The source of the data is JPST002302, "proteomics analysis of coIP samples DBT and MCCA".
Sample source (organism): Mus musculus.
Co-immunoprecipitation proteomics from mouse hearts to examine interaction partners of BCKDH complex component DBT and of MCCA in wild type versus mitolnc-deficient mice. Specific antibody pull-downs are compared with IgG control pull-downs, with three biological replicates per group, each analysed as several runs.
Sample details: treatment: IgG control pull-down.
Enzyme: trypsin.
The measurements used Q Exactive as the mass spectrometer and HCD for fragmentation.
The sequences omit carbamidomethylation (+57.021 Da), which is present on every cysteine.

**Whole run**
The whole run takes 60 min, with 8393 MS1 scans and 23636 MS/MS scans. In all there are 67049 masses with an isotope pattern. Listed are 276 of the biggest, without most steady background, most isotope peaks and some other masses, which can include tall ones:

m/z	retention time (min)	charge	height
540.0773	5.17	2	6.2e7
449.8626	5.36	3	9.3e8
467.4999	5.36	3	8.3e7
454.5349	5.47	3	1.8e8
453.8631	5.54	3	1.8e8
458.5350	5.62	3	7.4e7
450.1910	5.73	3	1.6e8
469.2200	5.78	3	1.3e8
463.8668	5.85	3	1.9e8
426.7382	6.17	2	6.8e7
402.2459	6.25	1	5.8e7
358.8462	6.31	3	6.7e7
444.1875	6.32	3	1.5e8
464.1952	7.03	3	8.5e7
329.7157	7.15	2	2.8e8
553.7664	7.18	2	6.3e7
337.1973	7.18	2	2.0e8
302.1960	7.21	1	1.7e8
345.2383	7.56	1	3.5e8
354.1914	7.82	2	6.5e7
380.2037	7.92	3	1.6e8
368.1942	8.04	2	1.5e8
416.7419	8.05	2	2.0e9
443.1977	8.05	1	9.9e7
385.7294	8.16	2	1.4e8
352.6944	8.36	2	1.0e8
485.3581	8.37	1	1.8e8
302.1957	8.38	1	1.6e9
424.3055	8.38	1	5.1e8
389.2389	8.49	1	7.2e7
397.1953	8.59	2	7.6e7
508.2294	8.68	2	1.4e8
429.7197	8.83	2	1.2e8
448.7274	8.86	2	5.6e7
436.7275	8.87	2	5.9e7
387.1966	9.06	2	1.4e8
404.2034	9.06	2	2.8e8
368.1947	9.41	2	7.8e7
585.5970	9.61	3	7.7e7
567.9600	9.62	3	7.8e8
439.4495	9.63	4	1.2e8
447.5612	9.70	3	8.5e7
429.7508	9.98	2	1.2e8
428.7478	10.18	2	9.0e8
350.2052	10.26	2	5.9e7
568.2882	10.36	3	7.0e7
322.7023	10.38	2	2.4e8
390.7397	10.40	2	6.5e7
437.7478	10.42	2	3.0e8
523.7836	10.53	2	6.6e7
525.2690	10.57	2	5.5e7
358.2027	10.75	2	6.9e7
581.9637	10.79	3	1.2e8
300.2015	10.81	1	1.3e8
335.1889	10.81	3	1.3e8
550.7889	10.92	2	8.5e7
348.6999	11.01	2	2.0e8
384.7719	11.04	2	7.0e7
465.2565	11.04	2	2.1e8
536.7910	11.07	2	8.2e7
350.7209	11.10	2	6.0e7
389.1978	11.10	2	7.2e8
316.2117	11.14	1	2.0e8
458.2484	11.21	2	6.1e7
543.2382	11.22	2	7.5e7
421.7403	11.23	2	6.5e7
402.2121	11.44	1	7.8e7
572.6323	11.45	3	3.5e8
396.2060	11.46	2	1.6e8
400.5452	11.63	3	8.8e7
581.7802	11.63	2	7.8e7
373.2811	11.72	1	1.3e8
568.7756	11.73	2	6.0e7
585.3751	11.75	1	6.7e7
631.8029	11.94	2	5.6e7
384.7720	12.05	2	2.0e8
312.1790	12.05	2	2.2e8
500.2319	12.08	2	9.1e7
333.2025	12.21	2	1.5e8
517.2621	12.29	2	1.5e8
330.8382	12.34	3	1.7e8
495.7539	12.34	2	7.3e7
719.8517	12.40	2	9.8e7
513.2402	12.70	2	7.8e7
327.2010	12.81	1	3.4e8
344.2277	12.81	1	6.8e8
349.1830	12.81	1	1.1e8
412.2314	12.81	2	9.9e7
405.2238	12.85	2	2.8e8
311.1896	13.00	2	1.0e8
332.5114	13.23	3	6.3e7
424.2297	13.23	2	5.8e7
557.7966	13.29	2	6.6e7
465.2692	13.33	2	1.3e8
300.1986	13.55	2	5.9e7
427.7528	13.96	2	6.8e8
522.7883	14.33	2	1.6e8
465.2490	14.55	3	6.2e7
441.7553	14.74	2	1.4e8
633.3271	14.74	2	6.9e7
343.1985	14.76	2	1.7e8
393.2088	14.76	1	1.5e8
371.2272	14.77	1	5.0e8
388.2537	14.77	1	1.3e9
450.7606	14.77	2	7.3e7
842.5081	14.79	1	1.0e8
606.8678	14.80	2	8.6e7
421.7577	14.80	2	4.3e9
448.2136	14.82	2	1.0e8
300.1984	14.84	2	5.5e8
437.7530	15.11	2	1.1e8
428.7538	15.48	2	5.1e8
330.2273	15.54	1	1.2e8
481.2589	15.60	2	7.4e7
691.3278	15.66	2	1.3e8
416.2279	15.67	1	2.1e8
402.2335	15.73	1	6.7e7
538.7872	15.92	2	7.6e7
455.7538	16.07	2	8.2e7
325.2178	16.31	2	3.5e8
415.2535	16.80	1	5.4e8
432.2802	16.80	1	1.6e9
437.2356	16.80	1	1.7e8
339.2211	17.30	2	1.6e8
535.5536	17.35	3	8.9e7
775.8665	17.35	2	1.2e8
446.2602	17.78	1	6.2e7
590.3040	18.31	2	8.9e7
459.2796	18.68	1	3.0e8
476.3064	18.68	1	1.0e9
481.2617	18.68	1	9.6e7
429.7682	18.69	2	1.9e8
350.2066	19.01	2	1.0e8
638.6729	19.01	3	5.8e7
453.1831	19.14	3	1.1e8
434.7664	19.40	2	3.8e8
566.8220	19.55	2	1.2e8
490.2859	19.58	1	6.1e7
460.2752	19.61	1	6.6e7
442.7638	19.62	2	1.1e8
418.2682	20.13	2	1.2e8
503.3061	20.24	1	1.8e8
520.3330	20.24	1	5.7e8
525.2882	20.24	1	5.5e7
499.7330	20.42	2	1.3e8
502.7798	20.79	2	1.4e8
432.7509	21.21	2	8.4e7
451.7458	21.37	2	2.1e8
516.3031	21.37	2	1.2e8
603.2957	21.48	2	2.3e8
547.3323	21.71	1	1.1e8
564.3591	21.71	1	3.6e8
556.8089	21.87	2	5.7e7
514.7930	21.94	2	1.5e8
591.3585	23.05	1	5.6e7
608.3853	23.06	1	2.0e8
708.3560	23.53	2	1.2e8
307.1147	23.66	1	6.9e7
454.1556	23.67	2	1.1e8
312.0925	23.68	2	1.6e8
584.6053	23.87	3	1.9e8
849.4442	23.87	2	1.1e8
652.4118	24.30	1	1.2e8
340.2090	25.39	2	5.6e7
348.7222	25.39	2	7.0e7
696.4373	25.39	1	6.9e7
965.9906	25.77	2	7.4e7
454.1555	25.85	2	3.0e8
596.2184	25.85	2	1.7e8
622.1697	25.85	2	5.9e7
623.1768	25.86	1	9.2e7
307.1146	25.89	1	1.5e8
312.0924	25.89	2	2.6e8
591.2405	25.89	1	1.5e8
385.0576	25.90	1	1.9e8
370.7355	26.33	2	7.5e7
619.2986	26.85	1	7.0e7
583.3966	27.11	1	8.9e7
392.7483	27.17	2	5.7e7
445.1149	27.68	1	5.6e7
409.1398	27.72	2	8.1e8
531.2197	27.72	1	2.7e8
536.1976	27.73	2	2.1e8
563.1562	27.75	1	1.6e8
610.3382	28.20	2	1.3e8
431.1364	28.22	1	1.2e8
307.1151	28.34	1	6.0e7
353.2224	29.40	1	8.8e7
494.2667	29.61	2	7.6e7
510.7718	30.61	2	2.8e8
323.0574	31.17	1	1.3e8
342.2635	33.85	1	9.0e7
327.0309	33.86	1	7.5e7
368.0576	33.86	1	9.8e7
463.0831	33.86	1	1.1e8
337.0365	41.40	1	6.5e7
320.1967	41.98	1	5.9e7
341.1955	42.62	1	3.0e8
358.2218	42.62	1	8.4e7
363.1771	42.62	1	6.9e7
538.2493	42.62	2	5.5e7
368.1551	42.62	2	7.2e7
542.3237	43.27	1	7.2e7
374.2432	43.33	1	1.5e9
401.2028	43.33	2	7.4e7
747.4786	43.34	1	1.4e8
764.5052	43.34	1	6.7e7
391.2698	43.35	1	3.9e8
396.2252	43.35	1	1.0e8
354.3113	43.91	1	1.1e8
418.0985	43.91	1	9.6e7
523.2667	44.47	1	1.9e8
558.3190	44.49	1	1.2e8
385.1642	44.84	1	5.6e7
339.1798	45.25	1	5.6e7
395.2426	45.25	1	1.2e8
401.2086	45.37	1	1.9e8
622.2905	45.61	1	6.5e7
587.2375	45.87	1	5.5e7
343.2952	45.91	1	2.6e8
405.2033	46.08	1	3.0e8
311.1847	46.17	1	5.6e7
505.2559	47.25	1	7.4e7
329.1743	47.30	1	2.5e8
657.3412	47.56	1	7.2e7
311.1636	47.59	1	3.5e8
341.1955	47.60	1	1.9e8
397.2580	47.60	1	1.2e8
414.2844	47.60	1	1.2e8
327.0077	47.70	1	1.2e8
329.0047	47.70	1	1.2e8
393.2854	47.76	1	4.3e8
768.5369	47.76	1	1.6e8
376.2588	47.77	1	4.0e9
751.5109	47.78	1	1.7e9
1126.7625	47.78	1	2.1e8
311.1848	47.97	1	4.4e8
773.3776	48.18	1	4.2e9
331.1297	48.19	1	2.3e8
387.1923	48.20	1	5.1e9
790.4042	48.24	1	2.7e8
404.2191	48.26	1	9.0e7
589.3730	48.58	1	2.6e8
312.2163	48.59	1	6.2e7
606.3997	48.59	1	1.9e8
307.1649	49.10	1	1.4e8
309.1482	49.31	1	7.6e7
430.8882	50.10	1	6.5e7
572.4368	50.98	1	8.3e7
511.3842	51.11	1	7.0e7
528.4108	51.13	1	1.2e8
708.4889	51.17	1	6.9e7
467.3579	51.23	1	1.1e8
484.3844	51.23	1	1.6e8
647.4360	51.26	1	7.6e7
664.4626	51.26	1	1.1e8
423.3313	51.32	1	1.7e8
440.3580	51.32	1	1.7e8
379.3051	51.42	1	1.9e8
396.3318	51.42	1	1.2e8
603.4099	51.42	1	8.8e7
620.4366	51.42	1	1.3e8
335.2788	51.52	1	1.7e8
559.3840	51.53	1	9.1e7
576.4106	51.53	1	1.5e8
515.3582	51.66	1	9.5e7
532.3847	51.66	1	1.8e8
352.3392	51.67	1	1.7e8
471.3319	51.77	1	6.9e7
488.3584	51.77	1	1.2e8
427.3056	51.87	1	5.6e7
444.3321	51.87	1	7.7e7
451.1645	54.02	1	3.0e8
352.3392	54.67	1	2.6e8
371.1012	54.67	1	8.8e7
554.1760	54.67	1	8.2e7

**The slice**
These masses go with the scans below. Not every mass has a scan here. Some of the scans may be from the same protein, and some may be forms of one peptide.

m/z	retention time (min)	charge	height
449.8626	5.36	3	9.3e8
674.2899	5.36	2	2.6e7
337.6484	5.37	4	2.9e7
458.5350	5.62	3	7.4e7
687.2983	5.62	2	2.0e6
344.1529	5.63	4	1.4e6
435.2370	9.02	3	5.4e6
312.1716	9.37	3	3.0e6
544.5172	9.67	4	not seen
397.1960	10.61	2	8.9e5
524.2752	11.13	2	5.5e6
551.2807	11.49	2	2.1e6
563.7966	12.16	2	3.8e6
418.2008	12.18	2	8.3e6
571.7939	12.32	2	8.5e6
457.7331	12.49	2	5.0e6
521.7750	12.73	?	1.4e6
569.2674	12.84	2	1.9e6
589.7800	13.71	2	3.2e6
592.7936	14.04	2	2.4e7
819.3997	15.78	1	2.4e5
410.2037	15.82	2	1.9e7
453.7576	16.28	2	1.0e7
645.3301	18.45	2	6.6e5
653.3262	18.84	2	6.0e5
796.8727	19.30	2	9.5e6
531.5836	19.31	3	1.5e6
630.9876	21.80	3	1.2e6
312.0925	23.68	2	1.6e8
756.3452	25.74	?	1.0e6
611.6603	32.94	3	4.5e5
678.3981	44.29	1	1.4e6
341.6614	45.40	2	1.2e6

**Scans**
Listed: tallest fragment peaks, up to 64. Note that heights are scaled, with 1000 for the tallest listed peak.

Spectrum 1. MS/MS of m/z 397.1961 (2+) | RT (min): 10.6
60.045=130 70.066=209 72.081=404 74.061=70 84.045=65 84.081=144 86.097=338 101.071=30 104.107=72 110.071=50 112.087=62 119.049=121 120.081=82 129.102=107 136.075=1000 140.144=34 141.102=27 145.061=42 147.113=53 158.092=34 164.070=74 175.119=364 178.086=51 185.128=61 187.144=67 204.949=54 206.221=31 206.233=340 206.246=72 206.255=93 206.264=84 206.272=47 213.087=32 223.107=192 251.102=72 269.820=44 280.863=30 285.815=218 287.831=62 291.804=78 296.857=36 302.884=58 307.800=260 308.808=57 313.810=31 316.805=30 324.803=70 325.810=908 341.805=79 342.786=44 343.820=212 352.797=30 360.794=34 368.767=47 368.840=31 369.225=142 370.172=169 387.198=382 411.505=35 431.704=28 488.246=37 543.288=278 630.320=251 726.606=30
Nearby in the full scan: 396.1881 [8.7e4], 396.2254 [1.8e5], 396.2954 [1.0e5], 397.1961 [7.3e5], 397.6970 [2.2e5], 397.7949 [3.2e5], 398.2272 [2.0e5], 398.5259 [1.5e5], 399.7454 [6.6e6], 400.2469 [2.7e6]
Explained peaks:
y1 +R: 175.119
y3 +PD: 387.198
y5 +GV: 543.288
y6 +S: 630.320
b2 +YS: 251.102
y1-NH3: 158.092
y3-NH3: 370.172
a2: 223.107
Imm-S: 60.045
Imm-P: 70.066
Imm-V: 72.081
Imm-R-NH3: 112.087
Imm-Y: 136.075
Sequence: YSGVPDR
Match probability: 0.90
Competing matches: n/a

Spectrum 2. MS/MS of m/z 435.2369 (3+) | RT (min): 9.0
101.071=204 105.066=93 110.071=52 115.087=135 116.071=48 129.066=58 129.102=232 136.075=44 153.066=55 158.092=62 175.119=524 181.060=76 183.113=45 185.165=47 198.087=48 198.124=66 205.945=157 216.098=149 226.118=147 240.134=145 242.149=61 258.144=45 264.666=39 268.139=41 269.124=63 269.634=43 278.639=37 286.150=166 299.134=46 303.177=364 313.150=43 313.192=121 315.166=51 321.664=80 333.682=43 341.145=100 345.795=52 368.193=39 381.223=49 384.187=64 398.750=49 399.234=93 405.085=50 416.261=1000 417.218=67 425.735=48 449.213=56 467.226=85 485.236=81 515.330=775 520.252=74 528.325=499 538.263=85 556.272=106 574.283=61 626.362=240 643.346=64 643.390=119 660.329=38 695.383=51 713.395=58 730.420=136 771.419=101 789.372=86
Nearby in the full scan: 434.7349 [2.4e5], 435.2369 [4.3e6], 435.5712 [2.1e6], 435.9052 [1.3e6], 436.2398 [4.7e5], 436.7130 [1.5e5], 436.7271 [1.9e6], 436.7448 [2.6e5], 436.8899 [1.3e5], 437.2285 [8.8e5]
Explained peaks:
y1 +R: 175.119
y2 +Q: 303.177
y3 +L: 416.261
y4 +V: 515.330
y5 +Q: 643.390
y6 +S: 730.420
b2 +EK: 258.144
b3 +G: 315.166
b6 +STA: 574.283
b8 +SQ: 789.372
y1-NH3: 158.092
y2-NH3: 286.150
y3-NH3: 399.234
y5-NH3: 626.362
y6-NH3: 713.395
b2-H2O: 240.134
b4-H2O: 384.187
b5-H2O: 485.236
b6-H2O: 556.272
b6-H2O++: 278.639
internal-SQ-H2O: 198.087
internal-SQ: 216.098
internal-LQ: 242.149
Imm-Q: 101.071
Sequence: EKGSTASQVLQR
Match probability: 0.99
Competing matches: n/a

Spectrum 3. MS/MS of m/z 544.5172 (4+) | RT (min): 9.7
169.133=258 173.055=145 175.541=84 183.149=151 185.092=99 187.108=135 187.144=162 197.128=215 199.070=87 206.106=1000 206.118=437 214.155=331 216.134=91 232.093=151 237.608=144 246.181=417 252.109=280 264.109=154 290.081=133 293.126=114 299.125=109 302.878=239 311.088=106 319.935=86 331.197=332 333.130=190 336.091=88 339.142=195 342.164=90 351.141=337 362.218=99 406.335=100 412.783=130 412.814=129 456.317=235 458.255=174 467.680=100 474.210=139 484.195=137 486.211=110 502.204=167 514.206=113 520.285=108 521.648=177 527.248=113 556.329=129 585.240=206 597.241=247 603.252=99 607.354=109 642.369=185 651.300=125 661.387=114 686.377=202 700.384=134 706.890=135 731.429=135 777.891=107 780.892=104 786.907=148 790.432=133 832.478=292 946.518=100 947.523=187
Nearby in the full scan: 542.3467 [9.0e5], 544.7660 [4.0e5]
Explained peaks:
y2 +VK: 246.181
y4 +PI: 456.317
y7 +STS: 731.429
y8 +T: 832.478
y10++ +HK[Methyl]: 556.329
y12++ +AT: 642.369
y13++ +E: 706.890
y14++ +C: 786.907
b2 +HN: 252.109
b3 +S: 339.142
b4 +Y: 502.204
b5 +T: 603.252
b4-H2O: 484.195
b5-H2O: 585.240
b5-H2O++: 293.126
a4: 474.210
internal-K[Methyl]TS: 331.197
Sequence: HNSYTCEATHK[Methyl]TSTSPIVK
Match probability: 0.85
Competing matches: none of these - 0.15

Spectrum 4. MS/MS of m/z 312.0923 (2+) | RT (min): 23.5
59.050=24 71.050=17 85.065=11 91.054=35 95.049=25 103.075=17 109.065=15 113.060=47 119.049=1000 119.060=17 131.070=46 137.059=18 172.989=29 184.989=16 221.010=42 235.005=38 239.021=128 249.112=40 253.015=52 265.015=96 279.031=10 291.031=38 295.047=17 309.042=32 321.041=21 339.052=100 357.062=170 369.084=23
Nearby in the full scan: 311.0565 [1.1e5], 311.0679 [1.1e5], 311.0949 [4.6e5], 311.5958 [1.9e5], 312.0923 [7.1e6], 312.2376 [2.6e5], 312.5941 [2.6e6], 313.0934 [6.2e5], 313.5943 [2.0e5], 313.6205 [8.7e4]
Explained peaks: no assignments
Sequence: not identified

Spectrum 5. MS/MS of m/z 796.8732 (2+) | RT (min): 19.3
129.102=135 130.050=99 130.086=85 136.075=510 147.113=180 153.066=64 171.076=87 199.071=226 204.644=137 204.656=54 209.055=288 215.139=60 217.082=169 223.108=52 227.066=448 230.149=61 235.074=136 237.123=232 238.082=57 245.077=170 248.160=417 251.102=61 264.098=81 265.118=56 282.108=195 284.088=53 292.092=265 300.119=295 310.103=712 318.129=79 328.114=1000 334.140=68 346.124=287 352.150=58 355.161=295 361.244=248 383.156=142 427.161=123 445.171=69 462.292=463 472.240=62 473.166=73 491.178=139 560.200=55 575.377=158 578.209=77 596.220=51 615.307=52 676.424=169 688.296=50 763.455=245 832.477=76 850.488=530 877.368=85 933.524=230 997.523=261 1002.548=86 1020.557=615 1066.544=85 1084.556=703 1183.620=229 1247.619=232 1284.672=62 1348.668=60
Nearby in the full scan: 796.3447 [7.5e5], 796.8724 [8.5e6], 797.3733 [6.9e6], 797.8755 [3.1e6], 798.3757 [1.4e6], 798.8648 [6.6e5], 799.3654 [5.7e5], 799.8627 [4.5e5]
Explained peaks:
y1 +K: 147.113
y2 +T: 248.160
y3 +L: 361.244
y4 +T: 462.292
y5 +L: 575.377
y6 +T: 676.424
y7 +S: 763.455
y8 +S: 850.488
y9 +M[Oxidation]: 997.523
y10 +S: 1084.556
y11 +Y: 1247.619
y12 +T: 1348.668
b2 +[Acetyl]-DS: 245.077
b3 +T: 346.124
b5 +YS: 596.220
y1-H2O: 129.102
y1-NH3: 130.086
y2-H2O: 230.149
y8-H2O: 832.477
y9-CH4SO: 933.524
y10-CH4SO: 1020.557
y10-H2O: 1066.544
y11-CH4SO: 1183.620
y11-H2O++: 615.307
y12-CH4SO: 1284.672
b2-H2O: 227.066
b3-H2O: 328.114
b4-H2O: 491.178
b5-H2O: 578.209
a1: 130.050
a2: 217.082
a3: 318.129
internal-TL: 215.139
internal-YS-CO: 223.108
internal-SM[Oxidation]: 235.074
internal-TY-CO: 237.123
internal-YS: 251.102
internal-TY: 265.118
internal-STY-H2O: 334.140
internal-STY: 352.150
Imm-Y: 136.075
Sequence: [Acetyl]-DSTYSM[Oxidation]SSTLTLTK
Match probability: 0.90
Competing matches: n/a

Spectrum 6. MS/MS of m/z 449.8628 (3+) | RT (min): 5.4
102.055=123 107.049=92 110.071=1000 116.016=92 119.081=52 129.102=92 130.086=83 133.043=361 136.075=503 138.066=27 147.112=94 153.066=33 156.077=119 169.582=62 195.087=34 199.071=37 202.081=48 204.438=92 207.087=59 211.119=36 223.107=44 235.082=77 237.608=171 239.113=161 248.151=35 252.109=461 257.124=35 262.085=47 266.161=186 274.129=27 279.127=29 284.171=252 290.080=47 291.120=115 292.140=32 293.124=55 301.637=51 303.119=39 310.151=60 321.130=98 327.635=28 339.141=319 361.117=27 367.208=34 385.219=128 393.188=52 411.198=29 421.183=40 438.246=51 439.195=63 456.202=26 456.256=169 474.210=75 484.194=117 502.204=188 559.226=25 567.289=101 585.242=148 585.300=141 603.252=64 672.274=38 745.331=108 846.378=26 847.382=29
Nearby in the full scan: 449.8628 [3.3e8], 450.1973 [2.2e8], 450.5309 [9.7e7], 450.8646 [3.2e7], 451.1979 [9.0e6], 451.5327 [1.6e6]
Against scan 3, this peptide measures about 827.47 Da lighter. The peaks in common include that scan's b2, b3, b4 and b5.
Explained peaks:
y1 +K: 147.112
y2 +H: 284.171
y3 +T: 385.219
y4 +A: 456.256
y5 +E: 585.300
y6 +C: 745.331
y7 +T: 846.378
b2 +HN: 252.109
b3 +S: 339.141
b4 +Y: 502.204
b5 +T: 603.252
y1-H2O: 129.102
y1-NH3: 130.086
y2-H2O: 266.161
y3-H2O: 367.208
y4-H2O: 438.246
y5-H2O: 567.289
b2-NH3: 235.082
b3-H2O: 321.130
b4-H2O: 484.194
b5-H2O: 585.242
b5-H2O++: 293.124
a4: 474.210
internal-NS: 202.081
internal-TH-CO: 211.119
internal-TH: 239.113
internal-TC: 262.085
internal-CE: 290.080
internal-ATH-H2O: 292.140
internal-ATH: 310.151
internal-CEA: 361.117
internal-EATH: 439.195
Imm-E: 102.055
Imm-H: 110.071
Imm-C(cam): 133.043
Imm-Y: 136.075
Sequence: HNSYTCEATHK
Match probability: 0.99
Competing matches: n/a

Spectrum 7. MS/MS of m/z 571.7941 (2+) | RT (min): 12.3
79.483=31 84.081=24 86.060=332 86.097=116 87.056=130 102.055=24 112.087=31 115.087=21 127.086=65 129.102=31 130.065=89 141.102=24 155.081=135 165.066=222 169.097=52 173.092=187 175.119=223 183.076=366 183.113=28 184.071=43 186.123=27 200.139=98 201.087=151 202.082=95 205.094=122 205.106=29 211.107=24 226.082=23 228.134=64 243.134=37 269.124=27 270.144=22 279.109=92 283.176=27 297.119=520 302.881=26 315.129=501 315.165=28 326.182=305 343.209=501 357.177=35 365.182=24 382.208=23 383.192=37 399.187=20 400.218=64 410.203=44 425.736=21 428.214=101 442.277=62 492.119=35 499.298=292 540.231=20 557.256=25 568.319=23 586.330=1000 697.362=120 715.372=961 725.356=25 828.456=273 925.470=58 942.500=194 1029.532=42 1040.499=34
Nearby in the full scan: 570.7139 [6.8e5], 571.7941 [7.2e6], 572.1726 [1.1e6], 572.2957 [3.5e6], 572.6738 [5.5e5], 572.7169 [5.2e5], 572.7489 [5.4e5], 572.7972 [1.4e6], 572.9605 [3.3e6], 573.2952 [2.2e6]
Explained peaks:
y1 +R: 175.119
y3 +PA: 343.209
y4 +V: 442.277
y5 +G: 499.298
y6 +S: 586.330
y7 +E: 715.372
y8 +L: 828.456
y9 +N: 942.500
y10 +S: 1029.532
b2 +[Acetyl]-AS: 201.087
b3 +N: 315.129
b4 +L: 428.214
b5 +E: 557.256
y3-NH3: 326.182
y6-H2O: 568.319
y7-H2O: 697.362
y9-NH3: 925.470
b2-H2O: 183.076
b3-H2O: 297.119
b4-H2O: 410.203
b5-NH3: 540.231
a1: 86.060
a2: 173.092
a4: 400.218
internal-PA-CO: 141.102
internal-PA: 169.097
internal-SN-H2O: 184.071
internal-NL-CO: 200.139
internal-SN: 202.082
internal-NL: 228.134
internal-LE: 243.134
internal-SNL: 315.165
internal-NLE: 357.177
Imm-L/I: 86.097
Imm-N: 87.056
Imm-E: 102.055
Imm-R-NH3: 112.087
Sequence: [Acetyl]-ASNLESGVPAR
Match probability: 0.90
Competing matches: n/a

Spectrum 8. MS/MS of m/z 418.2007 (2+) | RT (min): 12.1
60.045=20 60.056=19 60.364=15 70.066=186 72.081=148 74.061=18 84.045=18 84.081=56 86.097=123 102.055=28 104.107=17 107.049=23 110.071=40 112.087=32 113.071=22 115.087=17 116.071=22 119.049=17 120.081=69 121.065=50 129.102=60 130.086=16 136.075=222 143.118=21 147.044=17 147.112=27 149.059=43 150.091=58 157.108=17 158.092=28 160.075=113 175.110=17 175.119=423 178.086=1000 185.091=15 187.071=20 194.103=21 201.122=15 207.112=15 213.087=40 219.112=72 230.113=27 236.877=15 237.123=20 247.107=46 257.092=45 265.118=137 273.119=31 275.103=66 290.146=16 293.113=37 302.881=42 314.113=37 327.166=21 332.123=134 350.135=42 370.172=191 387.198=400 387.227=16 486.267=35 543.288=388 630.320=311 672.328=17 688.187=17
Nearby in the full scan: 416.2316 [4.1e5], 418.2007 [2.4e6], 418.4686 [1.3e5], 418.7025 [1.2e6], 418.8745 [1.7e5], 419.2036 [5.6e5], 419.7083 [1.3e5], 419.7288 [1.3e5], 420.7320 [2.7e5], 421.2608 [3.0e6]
Compared with scan 1, the neutral mass is about 42.01 Da heavier. The peaks in common include scan 1's y1, y3, y5 and y6. Moved by the same mass: scan 1's b2 to 293.113.
Explained peaks:
y1 +R: 175.119
y2 +D: 290.146
y3 +P: 387.198
y4 +V: 486.267
y5 +G: 543.288
y6 +S: 630.320
b2 +[Acetyl]-YS: 293.113
b3 +G: 350.135
y1-H2O: 157.108
y1-NH3: 158.092
y2-NH3: 273.119
y3-NH3: 370.172
b2-H2O: 275.103
b3-H2O: 332.123
a1: 178.086
a2: 265.118
internal-PD-CO: 185.091
internal-PD: 213.087
Imm-S: 60.045
Imm-P: 70.066
Imm-V: 72.081
Imm-R-NH3: 112.087
Imm-Y: 136.075
Sequence: [Acetyl]-YSGVPDR
Match probability: 0.90
Competing matches: n/a

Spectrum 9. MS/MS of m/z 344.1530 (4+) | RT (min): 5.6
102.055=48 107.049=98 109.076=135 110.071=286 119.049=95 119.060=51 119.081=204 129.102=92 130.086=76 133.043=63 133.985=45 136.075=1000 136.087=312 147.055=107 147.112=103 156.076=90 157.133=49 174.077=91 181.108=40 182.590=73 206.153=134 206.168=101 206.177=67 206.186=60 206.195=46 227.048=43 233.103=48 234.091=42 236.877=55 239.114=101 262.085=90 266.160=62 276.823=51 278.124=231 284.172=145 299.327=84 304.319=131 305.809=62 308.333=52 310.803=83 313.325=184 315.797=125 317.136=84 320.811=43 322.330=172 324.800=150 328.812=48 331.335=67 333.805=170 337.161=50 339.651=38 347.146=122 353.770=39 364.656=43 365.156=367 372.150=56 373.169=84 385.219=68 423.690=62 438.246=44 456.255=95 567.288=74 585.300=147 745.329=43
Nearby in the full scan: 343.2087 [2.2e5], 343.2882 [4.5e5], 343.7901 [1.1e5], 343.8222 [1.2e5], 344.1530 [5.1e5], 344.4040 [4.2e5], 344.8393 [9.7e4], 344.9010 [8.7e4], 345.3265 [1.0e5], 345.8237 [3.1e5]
Against scan 6, this peptide measures about 26.02 Da heavier. Shared peaks include that scan's y1, y2, y3, y4, y5 and y6. Moved by the same mass: scan 6's b2 to 278.124, b3 to 365.156.
Explained peaks:
y1 +K: 147.112
y2 +H: 284.172
y3 +T: 385.219
y4 +A: 456.255
y5 +E: 585.300
y6 +C: 745.329
y6++: 373.169
y7++ +T: 423.690
b2 +[Delta:H(2)C(2)]-HN: 278.124
b3 +S: 365.156
y1-H2O: 129.102
y1-NH3: 130.086
y2-H2O: 266.160
y4-H2O: 438.246
y5-H2O: 567.288
y6-NH3++: 364.656
b3-H2O: 347.146
b3-H2O++: 174.077
a1: 136.087
a3: 337.161
precursor-H2O++++: 339.651
internal-TC-CO: 234.091
internal-TH: 239.114
internal-TC: 262.085
Imm-E: 102.055
Imm-H: 110.071
Imm-C(cam): 133.043
Imm-Y: 136.075
Sequence: [Delta:H(2)C(2)]-HNSYTCEATHK
Match probability: 0.85
Competing matches: none of these - 0.15

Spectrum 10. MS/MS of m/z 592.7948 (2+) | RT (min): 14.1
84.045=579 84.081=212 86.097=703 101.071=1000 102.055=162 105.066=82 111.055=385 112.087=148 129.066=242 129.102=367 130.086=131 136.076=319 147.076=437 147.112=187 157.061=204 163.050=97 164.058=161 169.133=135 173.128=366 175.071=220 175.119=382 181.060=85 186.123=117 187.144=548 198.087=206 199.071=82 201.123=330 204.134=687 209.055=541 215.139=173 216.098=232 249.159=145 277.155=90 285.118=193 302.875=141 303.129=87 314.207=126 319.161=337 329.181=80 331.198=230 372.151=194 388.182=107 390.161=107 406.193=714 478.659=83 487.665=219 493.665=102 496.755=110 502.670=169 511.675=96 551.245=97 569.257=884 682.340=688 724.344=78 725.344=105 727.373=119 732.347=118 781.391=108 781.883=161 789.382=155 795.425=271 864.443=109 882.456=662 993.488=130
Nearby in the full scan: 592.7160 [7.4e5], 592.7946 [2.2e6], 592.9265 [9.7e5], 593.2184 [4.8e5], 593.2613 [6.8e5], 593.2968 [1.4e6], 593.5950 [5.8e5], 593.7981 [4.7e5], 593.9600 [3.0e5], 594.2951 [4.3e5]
Explained peaks:
y1 +K: 147.112
y2 +G: 204.134
y3 +N[Deamidated]: 319.161
y4 +S: 406.193
y5 +Y: 569.257
y6 +L: 682.340
y7 +L: 795.425
y8 +S: 882.456
b2 +SS: 175.071
b3 +Q: 303.129
b4 +S: 390.161
y1-H2O: 129.102
y1-NH3: 130.086
y2-H2O: 186.123
y4-H2O: 388.182
y5-H2O: 551.245
y8-H2O: 864.443
y9-NH3: 993.488
y9-H2O++: 496.755
b2-H2O: 157.061
b3-H2O: 285.118
b4-H2O: 372.151
a2: 147.076
internal-SL-CO: 173.128
internal-SQ-H2O: 198.087
internal-SL: 201.123
internal-SQ: 216.098
internal-LY-CO: 249.159
internal-LY: 277.155
internal-SLL: 314.207
internal-QSL: 329.181
Imm-Q-NH3: 84.045
Imm-K-NH3: 84.081
Imm-L/I: 86.097
Imm-Q: 101.071
Imm-Y: 136.076
Sequence: SSQSLLYSN[Deamidated]GK
Match probability: 0.99
Competing matches: n/a

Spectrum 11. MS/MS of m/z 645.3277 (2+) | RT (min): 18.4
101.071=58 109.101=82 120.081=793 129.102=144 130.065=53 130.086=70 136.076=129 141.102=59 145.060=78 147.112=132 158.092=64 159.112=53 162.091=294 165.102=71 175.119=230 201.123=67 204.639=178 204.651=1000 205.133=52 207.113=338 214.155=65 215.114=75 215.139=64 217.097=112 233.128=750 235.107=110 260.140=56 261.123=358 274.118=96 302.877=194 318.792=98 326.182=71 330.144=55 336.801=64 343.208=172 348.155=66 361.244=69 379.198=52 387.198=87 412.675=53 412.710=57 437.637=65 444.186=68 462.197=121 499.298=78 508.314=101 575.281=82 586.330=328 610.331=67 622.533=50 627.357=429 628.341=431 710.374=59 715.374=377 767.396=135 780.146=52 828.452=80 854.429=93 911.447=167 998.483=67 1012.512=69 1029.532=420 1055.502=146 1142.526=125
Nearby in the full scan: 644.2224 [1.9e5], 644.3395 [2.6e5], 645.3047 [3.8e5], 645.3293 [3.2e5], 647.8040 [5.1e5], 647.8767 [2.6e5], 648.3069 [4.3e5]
Compared with scan 7, the neutral mass is about 147.07 Da heavier. The peaks in common include scan 7's y1, y3, y5, y6, y7, y8 and y10. Shifted by that mass: scan 7's b2 to 348.155 (b3 here), b3 to 462.197 (b4 here), b4 to 575.281 (b5 here).
Explained peaks:
y1 +R: 175.119
y3 +PA: 343.208
y5 +GV: 499.298
y6 +S: 586.330
y7 +E: 715.374
y8 +L: 828.452
y10 +SN: 1029.532
b2 +[Delta:H(2)C(2)]-YA: 261.123
b3 +S: 348.155
b4 +N: 462.197
b5 +L: 575.281
y1-NH3: 158.092
y3-NH3: 326.182
y10-NH3: 1012.512
b3-H2O: 330.144
b4-H2O: 444.186
a1: 162.091
a2: 233.128
Imm-Y: 136.076
Sequence: [Delta:H(2)C(2)]-YASNLESGVPAR
Match probability: 0.80
Competing matches: none of these - 0.20

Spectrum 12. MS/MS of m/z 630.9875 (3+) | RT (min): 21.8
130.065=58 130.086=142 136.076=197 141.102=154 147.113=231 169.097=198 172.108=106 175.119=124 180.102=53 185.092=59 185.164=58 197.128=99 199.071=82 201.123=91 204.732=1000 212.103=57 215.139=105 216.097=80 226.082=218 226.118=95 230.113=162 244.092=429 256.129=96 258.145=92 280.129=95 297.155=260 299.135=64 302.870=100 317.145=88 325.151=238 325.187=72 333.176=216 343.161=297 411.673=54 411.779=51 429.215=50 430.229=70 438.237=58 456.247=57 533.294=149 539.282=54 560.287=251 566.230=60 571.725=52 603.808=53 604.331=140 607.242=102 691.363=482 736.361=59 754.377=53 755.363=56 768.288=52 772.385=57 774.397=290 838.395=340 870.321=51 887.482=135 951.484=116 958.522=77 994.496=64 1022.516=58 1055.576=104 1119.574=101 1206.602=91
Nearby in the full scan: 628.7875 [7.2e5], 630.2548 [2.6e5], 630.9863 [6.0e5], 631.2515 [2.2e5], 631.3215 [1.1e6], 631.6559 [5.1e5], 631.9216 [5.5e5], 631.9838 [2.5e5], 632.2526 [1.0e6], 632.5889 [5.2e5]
Explained peaks:
y1 +K: 147.113
y3 +GE: 333.176
y5 +SL: 533.294
y6 +A: 604.331
y7 +S: 691.363
y8 +M[Oxidation]: 838.395
y9 +I: 951.484
y10 +A: 1022.516
y11 +P: 1119.574
y11++: 560.287
y12 +S: 1206.602
y12++: 603.808
b2 +EN: 244.092
b3 +V: 343.161
b4 +L: 456.247
b7 +TQS: 772.385
y1-NH3: 130.086
y2-H2O: 258.145
y8-CH4SO: 774.397
y9-CH4SO: 887.482
y10-CH4SO: 958.522
y11-CH4SO: 1055.576
b2-H2O: 226.082
b3-H2O: 325.151
b4-H2O: 438.237
b5-H2O: 539.282
b7-H2O: 754.377
b7-NH3: 755.363
a2: 216.097
internal-PA-CO: 141.102
internal-PA: 169.097
internal-SP: 185.092
internal-LT-H2O: 197.128
internal-SL: 201.123
internal-TQ-H2O: 212.103
internal-LT: 215.139
internal-TQ: 230.113
internal-SPA: 256.129
internal-TQS-H2O: 299.135
internal-TQS: 317.145
internal-PAIM[Oxidation]: 429.215
internal-LTQS: 430.229
Sequence: ENVLTQSPAIM[Oxidation]SASLGEK
Match probability: 0.75
Competing matches: none of these - 0.25

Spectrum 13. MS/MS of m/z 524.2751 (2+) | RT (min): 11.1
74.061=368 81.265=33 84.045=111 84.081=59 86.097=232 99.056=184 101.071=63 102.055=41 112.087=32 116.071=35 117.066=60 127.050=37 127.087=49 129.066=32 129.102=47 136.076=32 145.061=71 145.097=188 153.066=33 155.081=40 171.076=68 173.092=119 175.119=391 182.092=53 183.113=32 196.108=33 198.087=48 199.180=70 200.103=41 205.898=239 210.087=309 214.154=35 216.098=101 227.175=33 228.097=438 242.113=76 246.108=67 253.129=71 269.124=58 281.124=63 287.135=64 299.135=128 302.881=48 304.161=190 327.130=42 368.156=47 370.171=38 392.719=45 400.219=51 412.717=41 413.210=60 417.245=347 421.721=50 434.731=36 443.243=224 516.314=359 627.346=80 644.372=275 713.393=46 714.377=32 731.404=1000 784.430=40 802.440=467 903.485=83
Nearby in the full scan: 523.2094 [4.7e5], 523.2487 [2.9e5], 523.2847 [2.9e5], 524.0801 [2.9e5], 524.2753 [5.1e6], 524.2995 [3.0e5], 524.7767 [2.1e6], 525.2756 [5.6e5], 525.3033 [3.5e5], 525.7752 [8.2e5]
Explained peaks:
y1 +R: 175.119
y2 +Q[Deamidated]: 304.161
y3 +L: 417.245
y4 +V: 516.314
y5 +Q: 644.372
y6 +S: 731.404
y7 +A: 802.440
y8 +T: 903.485
b2 +GS: 145.061
b3 +T: 246.108
y2-NH3: 287.135
y3-NH3: 400.219
y5-NH3: 627.346
y6-H2O: 713.393
y6-NH3: 714.377
y7-H2O: 784.430
y7-H2O++: 392.719
y8-H2O++: 443.243
b2-H2O: 127.050
b3-H2O: 228.097
b4-H2O: 299.135
a2: 117.066
internal-TA-CO: 145.097
internal-TA-H2O: 155.081
internal-TA: 173.092
internal-SQ-H2O: 198.087
internal-SQ: 216.098
Imm-T: 74.061
Imm-Q-NH3: 84.045
Imm-L/I: 86.097
Imm-Q: 101.071
Imm-R-NH3: 112.087
Sequence: GSTASQVLQ[Deamidated]R
Match probability: 0.99
Competing matches: n/a

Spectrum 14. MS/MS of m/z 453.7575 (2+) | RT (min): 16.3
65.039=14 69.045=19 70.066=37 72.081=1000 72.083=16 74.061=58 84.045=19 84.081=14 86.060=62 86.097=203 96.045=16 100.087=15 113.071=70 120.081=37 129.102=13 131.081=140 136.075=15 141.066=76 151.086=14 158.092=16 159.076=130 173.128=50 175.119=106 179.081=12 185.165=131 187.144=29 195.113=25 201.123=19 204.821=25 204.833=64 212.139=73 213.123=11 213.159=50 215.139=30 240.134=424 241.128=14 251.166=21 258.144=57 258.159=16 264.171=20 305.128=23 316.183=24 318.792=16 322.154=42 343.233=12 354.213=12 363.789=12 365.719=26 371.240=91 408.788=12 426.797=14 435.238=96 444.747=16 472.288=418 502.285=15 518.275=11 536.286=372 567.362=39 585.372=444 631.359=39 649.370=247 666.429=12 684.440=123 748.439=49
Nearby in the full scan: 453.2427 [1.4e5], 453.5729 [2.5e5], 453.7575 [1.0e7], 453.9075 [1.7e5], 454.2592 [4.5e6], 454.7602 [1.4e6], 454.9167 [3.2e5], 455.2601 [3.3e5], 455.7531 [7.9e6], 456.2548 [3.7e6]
Explained peaks:
y1 +R: 175.119
y2 +M[Oxidation]: 322.154
y3 +L: 435.238
y4 +T: 536.286
y5 +L: 649.370
y6 +V: 748.439
b2 +GT: 159.076
b3 +V: 258.144
y1-NH3: 158.092
y2-NH3: 305.128
y3-CH4SO: 371.240
y4-CH4SO: 472.288
y4-H2O: 518.275
y5-CH4SO: 585.372
y5-H2O: 631.359
y5-H2O++: 316.183
y6-CH4SO: 684.440
y6-H2O++: 365.719
b2-H2O: 141.066
b3-H2O: 240.134
a2: 131.081
precursor-H2O++: 444.747
internal-TV-CO: 173.128
internal-VL-CO: 185.165
internal-LT-CO: 187.144
internal-TV: 201.123
internal-VL: 213.159
internal-LT: 215.139
Imm-V: 72.081
Imm-T: 74.061
Imm-L/I: 86.097
Sequence: GTVLTLM[Oxidation]R
Match probability: 0.99
Competing matches: n/a

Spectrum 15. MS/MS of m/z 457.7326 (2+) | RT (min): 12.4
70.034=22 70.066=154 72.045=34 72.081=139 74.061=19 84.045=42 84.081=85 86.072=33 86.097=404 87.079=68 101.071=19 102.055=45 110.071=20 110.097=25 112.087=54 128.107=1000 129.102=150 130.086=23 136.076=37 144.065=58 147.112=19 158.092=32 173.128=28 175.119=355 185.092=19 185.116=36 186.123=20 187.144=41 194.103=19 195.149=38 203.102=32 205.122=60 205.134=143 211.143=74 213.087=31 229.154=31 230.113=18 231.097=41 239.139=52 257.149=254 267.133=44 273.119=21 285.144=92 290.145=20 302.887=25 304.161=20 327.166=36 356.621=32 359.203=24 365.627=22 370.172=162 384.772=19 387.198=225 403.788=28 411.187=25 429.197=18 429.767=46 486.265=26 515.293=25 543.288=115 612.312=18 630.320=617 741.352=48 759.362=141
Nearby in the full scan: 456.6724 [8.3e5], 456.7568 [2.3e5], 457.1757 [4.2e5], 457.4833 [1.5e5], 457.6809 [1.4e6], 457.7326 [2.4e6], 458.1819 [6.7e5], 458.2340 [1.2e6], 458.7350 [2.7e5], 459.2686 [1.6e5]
Explained peaks:
y1 +R: 175.119
y2 +D: 290.145
y3 +P: 387.198
y4 +V: 486.265
y5 +G: 543.288
y6 +S: 630.320
y7 +E: 759.362
b2 +[Acetyl]-LE: 285.144
b4 +SG: 429.197
y1-NH3: 158.092
y2-NH3: 273.119
y3-NH3: 370.172
y6-H2O: 612.312
y7-H2O: 741.352
b2-H2O: 267.133
b4-H2O: 411.187
a1: 128.107
a2: 257.149
internal-PD-CO: 185.092
internal-PD: 213.087
Imm-P: 70.066
Imm-V: 72.081
Imm-E-H2O: 84.045
Imm-L/I: 86.097
Imm-E: 102.055
Imm-R-NH3: 112.087
Sequence: [Acetyl]-LESGVPDR
Match probability: 0.90
Competing matches: n/a

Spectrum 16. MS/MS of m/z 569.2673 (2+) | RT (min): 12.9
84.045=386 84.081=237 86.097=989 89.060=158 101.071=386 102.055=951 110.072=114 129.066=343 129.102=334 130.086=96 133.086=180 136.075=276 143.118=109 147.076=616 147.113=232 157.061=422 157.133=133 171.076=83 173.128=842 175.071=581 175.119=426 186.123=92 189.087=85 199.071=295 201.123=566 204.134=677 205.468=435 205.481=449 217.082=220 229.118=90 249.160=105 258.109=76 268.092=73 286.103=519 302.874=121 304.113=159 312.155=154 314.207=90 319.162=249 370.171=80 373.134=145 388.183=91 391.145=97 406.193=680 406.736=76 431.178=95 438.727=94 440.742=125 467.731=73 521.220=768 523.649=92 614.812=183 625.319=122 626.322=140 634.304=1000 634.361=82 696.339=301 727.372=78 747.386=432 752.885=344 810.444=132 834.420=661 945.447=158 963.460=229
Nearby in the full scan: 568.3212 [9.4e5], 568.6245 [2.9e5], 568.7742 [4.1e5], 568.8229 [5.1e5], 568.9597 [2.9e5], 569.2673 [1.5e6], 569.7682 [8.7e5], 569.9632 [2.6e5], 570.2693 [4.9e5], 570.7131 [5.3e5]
Explained peaks:
y1 +K: 147.113
y2 +G: 204.134
y3 +D: 319.162
y4 +S: 406.193
y5 +D: 521.220
y6 +L: 634.304
y7 +L: 747.386
y8 +S: 834.420
y9 +Q[Deamidated]: 963.460
b2 +SS: 175.071
b3 +Q[Deamidated]: 304.113
b4 +S: 391.145
y1-H2O: 129.102
y1-NH3: 130.086
y2-H2O: 186.123
y4-H2O: 388.183
y9-H2O: 945.447
b2-H2O: 157.061
b3-H2O: 286.103
b4-H2O: 373.134
a2: 147.076
internal-SL-CO: 173.128
internal-SQ[Deamidated]-CO: 189.087
internal-SQ[Deamidated]-H2O: 199.071
internal-SL: 201.123
internal-SQ[Deamidated]: 217.082
internal-LD: 229.118
internal-SLL: 314.207
internal-LDSD: 431.178
Imm-K-NH3: 84.081
Imm-L/I: 86.097
Sequence: SSQ[Deamidated]SLLDSDGK
Match probability: 0.99
Competing matches: n/a

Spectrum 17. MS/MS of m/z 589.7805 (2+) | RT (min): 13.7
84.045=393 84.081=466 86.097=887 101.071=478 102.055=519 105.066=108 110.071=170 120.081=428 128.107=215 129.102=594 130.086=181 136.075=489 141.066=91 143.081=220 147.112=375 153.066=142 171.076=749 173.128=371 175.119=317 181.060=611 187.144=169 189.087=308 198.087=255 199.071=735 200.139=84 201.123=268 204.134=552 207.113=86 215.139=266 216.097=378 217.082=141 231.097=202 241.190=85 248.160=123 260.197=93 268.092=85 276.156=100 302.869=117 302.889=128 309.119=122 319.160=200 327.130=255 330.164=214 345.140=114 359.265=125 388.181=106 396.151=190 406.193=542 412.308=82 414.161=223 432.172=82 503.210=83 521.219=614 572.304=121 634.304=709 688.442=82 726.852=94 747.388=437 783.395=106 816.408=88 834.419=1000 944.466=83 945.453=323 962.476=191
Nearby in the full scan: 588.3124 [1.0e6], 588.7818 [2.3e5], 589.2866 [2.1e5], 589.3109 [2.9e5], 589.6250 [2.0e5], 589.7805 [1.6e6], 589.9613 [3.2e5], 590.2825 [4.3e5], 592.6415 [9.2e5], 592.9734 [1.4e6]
Relative to scan 16, this peptide measures about 41.03 Da heavier. Shared peaks include that scan's y1, y2, y3, y4, y5, y6, y7 and y8. Shifted by that mass: that scan's b3 to 345.140, b4 to 432.172.
Explained peaks:
y1 +K: 147.112
y2 +G: 204.134
y3 +D: 319.160
y4 +S: 406.193
y5 +D: 521.219
y6 +L: 634.304
y7 +L: 747.388
y8 +S: 834.419
y9 +Q: 962.476
b2 +[Acetyl]-SS: 217.082
b3 +Q: 345.140
b4 +S: 432.172
y1-H2O: 129.102
y1-NH3: 130.086
y4-H2O: 388.181
y5-H2O: 503.210
y8-H2O: 816.408
y9-H2O: 944.466
y9-NH3: 945.453
b2-H2O: 199.071
b3-H2O: 327.130
b4-H2O: 414.161
a1: 102.055
a2: 189.087
internal-SL-CO: 173.128
internal-SQ-H2O: 198.087
internal-SL: 201.123
internal-SQ: 216.097
Imm-Q-NH3: 84.045
Imm-K-NH3: 84.081
Imm-L/I: 86.097
Imm-Q: 101.071
Sequence: [Acetyl]-SSQSLLDSDGK
Match probability: 0.85
Competing matches: none of these - 0.15

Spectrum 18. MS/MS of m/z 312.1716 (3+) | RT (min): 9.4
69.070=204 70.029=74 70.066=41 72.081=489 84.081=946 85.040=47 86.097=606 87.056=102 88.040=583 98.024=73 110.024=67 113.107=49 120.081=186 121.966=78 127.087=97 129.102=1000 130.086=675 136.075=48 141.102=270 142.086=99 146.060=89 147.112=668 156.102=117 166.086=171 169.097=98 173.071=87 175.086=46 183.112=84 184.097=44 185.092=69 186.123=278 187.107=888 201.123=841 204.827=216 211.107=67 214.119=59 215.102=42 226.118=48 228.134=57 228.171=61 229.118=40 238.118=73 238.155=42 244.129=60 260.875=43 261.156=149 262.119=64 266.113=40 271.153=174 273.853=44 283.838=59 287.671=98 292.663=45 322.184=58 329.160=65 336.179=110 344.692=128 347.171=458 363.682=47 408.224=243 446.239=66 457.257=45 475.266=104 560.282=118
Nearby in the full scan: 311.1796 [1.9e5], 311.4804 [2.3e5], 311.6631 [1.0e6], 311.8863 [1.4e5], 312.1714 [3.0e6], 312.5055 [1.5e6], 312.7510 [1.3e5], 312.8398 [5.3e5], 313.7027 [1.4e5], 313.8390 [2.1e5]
Explained peaks: no assignments
Sequence: unidentified

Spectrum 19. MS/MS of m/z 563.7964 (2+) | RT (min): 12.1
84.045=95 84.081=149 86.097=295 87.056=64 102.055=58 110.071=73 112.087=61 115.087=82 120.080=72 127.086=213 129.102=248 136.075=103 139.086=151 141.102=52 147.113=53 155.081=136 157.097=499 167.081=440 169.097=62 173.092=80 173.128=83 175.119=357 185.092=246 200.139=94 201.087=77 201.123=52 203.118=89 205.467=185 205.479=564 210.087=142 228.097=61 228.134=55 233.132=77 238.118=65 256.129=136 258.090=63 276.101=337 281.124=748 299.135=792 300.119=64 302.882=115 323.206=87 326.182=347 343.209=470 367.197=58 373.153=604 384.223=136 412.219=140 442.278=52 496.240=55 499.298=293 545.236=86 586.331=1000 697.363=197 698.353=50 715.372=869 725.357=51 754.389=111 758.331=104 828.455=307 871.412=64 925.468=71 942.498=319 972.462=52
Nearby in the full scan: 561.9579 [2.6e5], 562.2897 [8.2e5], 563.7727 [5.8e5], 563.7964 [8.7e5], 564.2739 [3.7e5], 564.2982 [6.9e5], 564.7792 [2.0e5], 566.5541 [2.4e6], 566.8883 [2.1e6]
Compared with scan 7, the neutral mass is about 16.00 Da lighter. Recurring here: scan 7's y1, y3, y4, y5, y6, y7, y8 and y9. Shifted by that mass: that scan's b2 to 185.092, b3 to 299.135, b4 to 412.219.
Explained peaks:
y1 +R: 175.119
y3 +PA: 343.209
y4 +V: 442.278
y5 +G: 499.298
y6 +S: 586.331
y7 +E: 715.372
y8 +L: 828.455
y9 +N: 942.498
b2 +[Delta:H(2)C(2)]-AS: 185.092
b3 +N: 299.135
b4 +L: 412.219
y3-NH3: 326.182
y7-H2O: 697.363
y9-NH3: 925.468
b2-H2O: 167.081
b3-H2O: 281.124
a2: 157.097
a4: 384.223
internal-PA-CO: 141.102
internal-PA: 169.097
internal-NL-CO: 200.139
internal-NL: 228.134
Imm-E-H2O: 84.045
Imm-L/I: 86.097
Imm-N: 87.056
Imm-E: 102.055
Imm-R-NH3: 112.087
Sequence: [Delta:H(2)C(2)]-ASNLESGVPAR
Match probability: 0.90
Competing matches: n/a

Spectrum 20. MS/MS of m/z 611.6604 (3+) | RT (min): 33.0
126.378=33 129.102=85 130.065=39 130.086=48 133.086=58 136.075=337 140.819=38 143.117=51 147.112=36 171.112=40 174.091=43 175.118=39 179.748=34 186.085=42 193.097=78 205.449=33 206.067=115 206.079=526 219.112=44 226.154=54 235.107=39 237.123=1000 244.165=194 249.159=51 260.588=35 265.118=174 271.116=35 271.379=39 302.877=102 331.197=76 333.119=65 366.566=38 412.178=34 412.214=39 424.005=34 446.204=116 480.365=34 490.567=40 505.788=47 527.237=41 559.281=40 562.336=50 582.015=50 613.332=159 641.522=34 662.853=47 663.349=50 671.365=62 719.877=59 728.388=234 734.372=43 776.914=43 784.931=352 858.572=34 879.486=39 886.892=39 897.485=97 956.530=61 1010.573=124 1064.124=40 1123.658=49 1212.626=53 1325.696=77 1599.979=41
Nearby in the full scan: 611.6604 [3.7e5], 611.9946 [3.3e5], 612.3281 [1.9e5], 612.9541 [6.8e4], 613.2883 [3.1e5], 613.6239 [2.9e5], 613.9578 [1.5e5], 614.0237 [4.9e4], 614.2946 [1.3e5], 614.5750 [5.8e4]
Explained peaks:
y1 +K: 147.112
y2 +P: 244.165
y3 +S: 331.197
y6 +PGQ: 613.332
y8 +QR: 897.485
y9 +L: 1010.573
y9++: 505.788
y10 +L: 1123.658
y10++: 562.336
y11++ +W[Dioxidation]: 671.365
y12++ +N: 728.388
y13++ +L: 784.931
b2 +TY: 265.118
y1-H2O: 129.102
y1-NH3: 130.086
y2-H2O: 226.154
y8-H2O: 879.486
y11-NH3++: 662.853
y12-NH3++: 719.877
a2: 237.123
internal-GQ: 186.085
internal-NW[Dioxidation]: 333.119
internal-LNW[Dioxidation]: 446.204
Imm-Y: 136.075
y11-NH3++ iso1: 663.349
Sequence: TYLNW[Dioxidation]LLQRPGQSPK
Match probability: 0.90
Competing matches: n/a

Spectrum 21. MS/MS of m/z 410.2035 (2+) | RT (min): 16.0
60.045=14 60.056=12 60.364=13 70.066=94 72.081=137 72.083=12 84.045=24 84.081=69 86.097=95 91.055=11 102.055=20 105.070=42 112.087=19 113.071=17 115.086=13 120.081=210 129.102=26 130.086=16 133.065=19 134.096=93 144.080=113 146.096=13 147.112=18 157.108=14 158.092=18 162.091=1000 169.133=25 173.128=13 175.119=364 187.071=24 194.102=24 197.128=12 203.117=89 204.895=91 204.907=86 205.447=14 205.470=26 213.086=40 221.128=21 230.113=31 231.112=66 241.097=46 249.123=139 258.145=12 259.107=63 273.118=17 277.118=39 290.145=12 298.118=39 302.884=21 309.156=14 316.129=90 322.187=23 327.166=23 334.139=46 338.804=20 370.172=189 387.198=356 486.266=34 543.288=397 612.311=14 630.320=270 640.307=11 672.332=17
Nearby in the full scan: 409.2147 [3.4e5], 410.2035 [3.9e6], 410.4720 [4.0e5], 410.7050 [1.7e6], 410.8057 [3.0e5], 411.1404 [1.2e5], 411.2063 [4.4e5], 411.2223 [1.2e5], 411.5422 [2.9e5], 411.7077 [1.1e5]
Explained peaks:
y1 +R: 175.119
y2 +D: 290.145
y3 +P: 387.198
y4 +V: 486.266
y5 +G: 543.288
y6 +S: 630.320
b2 +[Acetyl]-FS: 277.118
b3 +G: 334.139
y1-H2O: 157.108
y1-NH3: 158.092
y2-NH3: 273.118
y3-NH3: 370.172
y6-H2O: 612.311
b2-H2O: 259.107
b3-H2O: 316.129
a1: 162.091
a2: 249.123
internal-VP-CO: 169.133
internal-VP: 197.128
internal-PD: 213.086
Imm-S: 60.045
Imm-P: 70.066
Imm-V: 72.081
Imm-R-NH3: 112.087
Imm-F: 120.081
Sequence: [Acetyl]-FSGVPDR
Match probability: 0.90
Competing matches: n/a

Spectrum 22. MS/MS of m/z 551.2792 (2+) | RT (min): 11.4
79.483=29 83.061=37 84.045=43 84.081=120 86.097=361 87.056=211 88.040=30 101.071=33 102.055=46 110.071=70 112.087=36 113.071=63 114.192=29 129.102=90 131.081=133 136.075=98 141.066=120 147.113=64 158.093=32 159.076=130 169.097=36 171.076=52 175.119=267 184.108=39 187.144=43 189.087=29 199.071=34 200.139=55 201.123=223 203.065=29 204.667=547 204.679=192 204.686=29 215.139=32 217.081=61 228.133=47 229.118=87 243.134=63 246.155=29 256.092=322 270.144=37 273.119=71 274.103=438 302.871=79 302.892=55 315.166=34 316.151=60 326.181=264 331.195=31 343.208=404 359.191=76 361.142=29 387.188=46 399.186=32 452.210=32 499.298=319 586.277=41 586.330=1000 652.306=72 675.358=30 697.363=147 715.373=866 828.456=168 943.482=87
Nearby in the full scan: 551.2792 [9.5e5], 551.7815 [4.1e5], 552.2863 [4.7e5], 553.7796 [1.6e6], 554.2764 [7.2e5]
Relative to scan 19, this peptide measures about 25.03 Da lighter. Recurring here: scan 19's y1, y3, y5, y6, y7 and y8. Moved by the same mass: that scan's b3 to 274.103, b4 to 387.188.
Explained peaks:
y1 +R: 175.119
y2 +A: 246.155
y3 +P: 343.208
y5 +GV: 499.298
y6 +S: 586.330
y7 +E: 715.373
y8 +L: 828.456
y9 +N[Deamidated]: 943.482
b2 +AS: 159.076
b3 +N[Deamidated]: 274.103
b4 +L: 387.188
y1-NH3: 158.093
y3-NH3: 326.181
y7-H2O: 697.363
b2-H2O: 141.066
b3-H2O: 256.092
a2: 131.081
a4: 359.191
internal-PA: 169.097
internal-ES-CO: 189.087
internal-ES-H2O: 199.071
internal-N[Deamidated]L-CO: 201.123
internal-SN[Deamidated]: 203.065
internal-LE-CO: 215.139
internal-ES: 217.081
internal-N[Deamidated]L: 229.118
internal-LE: 243.134
internal-SN[Deamidated]L: 316.151
Imm-E-H2O: 84.045
Imm-L/I: 86.097
Imm-E: 102.055
Imm-R-NH3: 112.087
Sequence: ASN[Deamidated]LESGVPAR
Match probability: 0.99
Competing matches: n/a

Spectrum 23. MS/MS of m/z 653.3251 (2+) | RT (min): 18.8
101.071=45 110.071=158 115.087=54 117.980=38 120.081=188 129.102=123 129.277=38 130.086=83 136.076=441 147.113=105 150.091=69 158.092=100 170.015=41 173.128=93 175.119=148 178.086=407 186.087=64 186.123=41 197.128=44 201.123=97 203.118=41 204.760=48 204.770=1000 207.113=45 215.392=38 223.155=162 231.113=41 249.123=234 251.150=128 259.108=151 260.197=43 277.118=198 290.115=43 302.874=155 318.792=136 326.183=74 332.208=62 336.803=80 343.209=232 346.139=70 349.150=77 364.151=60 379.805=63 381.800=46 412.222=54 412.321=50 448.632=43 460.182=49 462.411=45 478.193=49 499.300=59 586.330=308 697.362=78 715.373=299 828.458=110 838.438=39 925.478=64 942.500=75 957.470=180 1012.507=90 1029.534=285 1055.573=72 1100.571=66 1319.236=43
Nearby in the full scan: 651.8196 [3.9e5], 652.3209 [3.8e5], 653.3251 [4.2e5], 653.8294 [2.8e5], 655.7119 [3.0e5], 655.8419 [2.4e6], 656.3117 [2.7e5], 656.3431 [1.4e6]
Against scan 7, this peptide measures about 163.06 Da heavier. The peaks in common include scan 7's y1, y3, y5, y6, y7, y8, y9 and y10. Shifted by that mass: that scan's b2 to 364.151 (b3 here), b3 to 478.193 (b4 here).
Explained peaks:
y1 +R: 175.119
y3 +PA: 343.209
y5 +GV: 499.300
y6 +S: 586.330
y7 +E: 715.373
y8 +L: 828.458
y9 +N: 942.500
y10 +S: 1029.534
y11 +A: 1100.571
b2 +[Acetyl]-YA: 277.118
b3 +S: 364.151
b4 +N: 478.193
y1-NH3: 158.092
y3-NH3: 326.183
y7-H2O: 697.362
y9-NH3: 925.478
y10-NH3: 1012.507
b2-H2O: 259.108
b3-H2O: 346.139
b4-H2O: 460.182
a1: 178.086
a2: 249.123
internal-VP: 197.128
Imm-Y: 136.076
Sequence: [Acetyl]-YASNLESGVPAR
Match probability: 0.85
Competing matches: none of these - 0.15

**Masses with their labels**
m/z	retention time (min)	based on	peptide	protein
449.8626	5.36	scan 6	HNSYTCEATHK	Igk
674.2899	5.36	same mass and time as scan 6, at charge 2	HNSYTCEATHK	Igk
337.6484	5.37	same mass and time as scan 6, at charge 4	HNSYTCEATHK	Igk
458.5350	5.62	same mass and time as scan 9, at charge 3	[Delta:H(2)C(2)]-HNSYTCEATHK	Igk
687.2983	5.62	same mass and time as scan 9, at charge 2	[Delta:H(2)C(2)]-HNSYTCEATHK	Igk
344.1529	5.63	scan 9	[Delta:H(2)C(2)]-HNSYTCEATHK	Igk
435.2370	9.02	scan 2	EKGSTASQVLQR	Slc25a3
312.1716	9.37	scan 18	no label	-
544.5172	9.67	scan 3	HNSYTCEATHK[Methyl]TSTSPIVK	Igk
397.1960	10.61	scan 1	YSGVPDR	Igkv6-15
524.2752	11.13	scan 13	GSTASQVLQ[Deamidated]R	Slc25a3
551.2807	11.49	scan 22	ASN[Deamidated]LESGVPAR	a variant or close relative of Igk
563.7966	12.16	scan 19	[Delta:H(2)C(2)]-ASNLESGVPAR	a variant or close relative of Igk
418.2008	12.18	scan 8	[Acetyl]-YSGVPDR	Igkv6-15
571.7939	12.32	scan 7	[Acetyl]-ASNLESGVPAR	a variant or close relative of Igk
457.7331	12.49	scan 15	[Acetyl]-LESGVPDR	Igk
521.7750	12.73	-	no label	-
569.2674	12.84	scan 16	SSQ[Deamidated]SLLDSDGK	a variant or close relative of Igk
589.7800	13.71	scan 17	[Acetyl]-SSQSLLDSDGK	a variant or close relative of Igk
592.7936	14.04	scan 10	SSQSLLYSN[Deamidated]GK	a variant or close relative of Igk
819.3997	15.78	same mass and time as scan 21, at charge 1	[Acetyl]-FSGVPDR	a variant or close relative of Igk
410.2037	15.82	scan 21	[Acetyl]-FSGVPDR	a variant or close relative of Igk
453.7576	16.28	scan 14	GTVLTLM[Oxidation]R	Slc25a20
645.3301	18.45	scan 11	[Delta:H(2)C(2)]-YASNLESGVPAR (uncertain)	a variant or close relative of Igk, if the peptide is right
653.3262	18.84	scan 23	[Acetyl]-YASNLESGVPAR	a variant or close relative of Igk
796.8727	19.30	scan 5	[Acetyl]-DSTYSM[Oxidation]SSTLTLTK	Igk
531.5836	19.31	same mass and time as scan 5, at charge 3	[Acetyl]-DSTYSM[Oxidation]SSTLTLTK	Igk
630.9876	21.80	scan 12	ENVLTQSPAIM[Oxidation]SASLGEK (uncertain)	a variant or close relative of Ig-like domain-containing protein (I6L9E2), if the peptide is right
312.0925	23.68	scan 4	no label	-
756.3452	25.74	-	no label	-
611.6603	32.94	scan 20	TYLNW[Dioxidation]LLQRPGQSPK	Igk
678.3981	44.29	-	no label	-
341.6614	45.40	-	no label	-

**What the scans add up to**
- Scans 2 and 13: 2 peptides of Solute carrier family 25 member 3 (Slc25a3, Q8VEM8). These scans cover residues 289-300 of its 357 residues.
- Scans 3, 5, 6, 7, 9, 10, 15, 16, 17, 19, 20, 21, 22 and 23: 10 peptides of Igk protein (Igk, Q58EU8) or of its close relatives. Scan 11 may belong here too.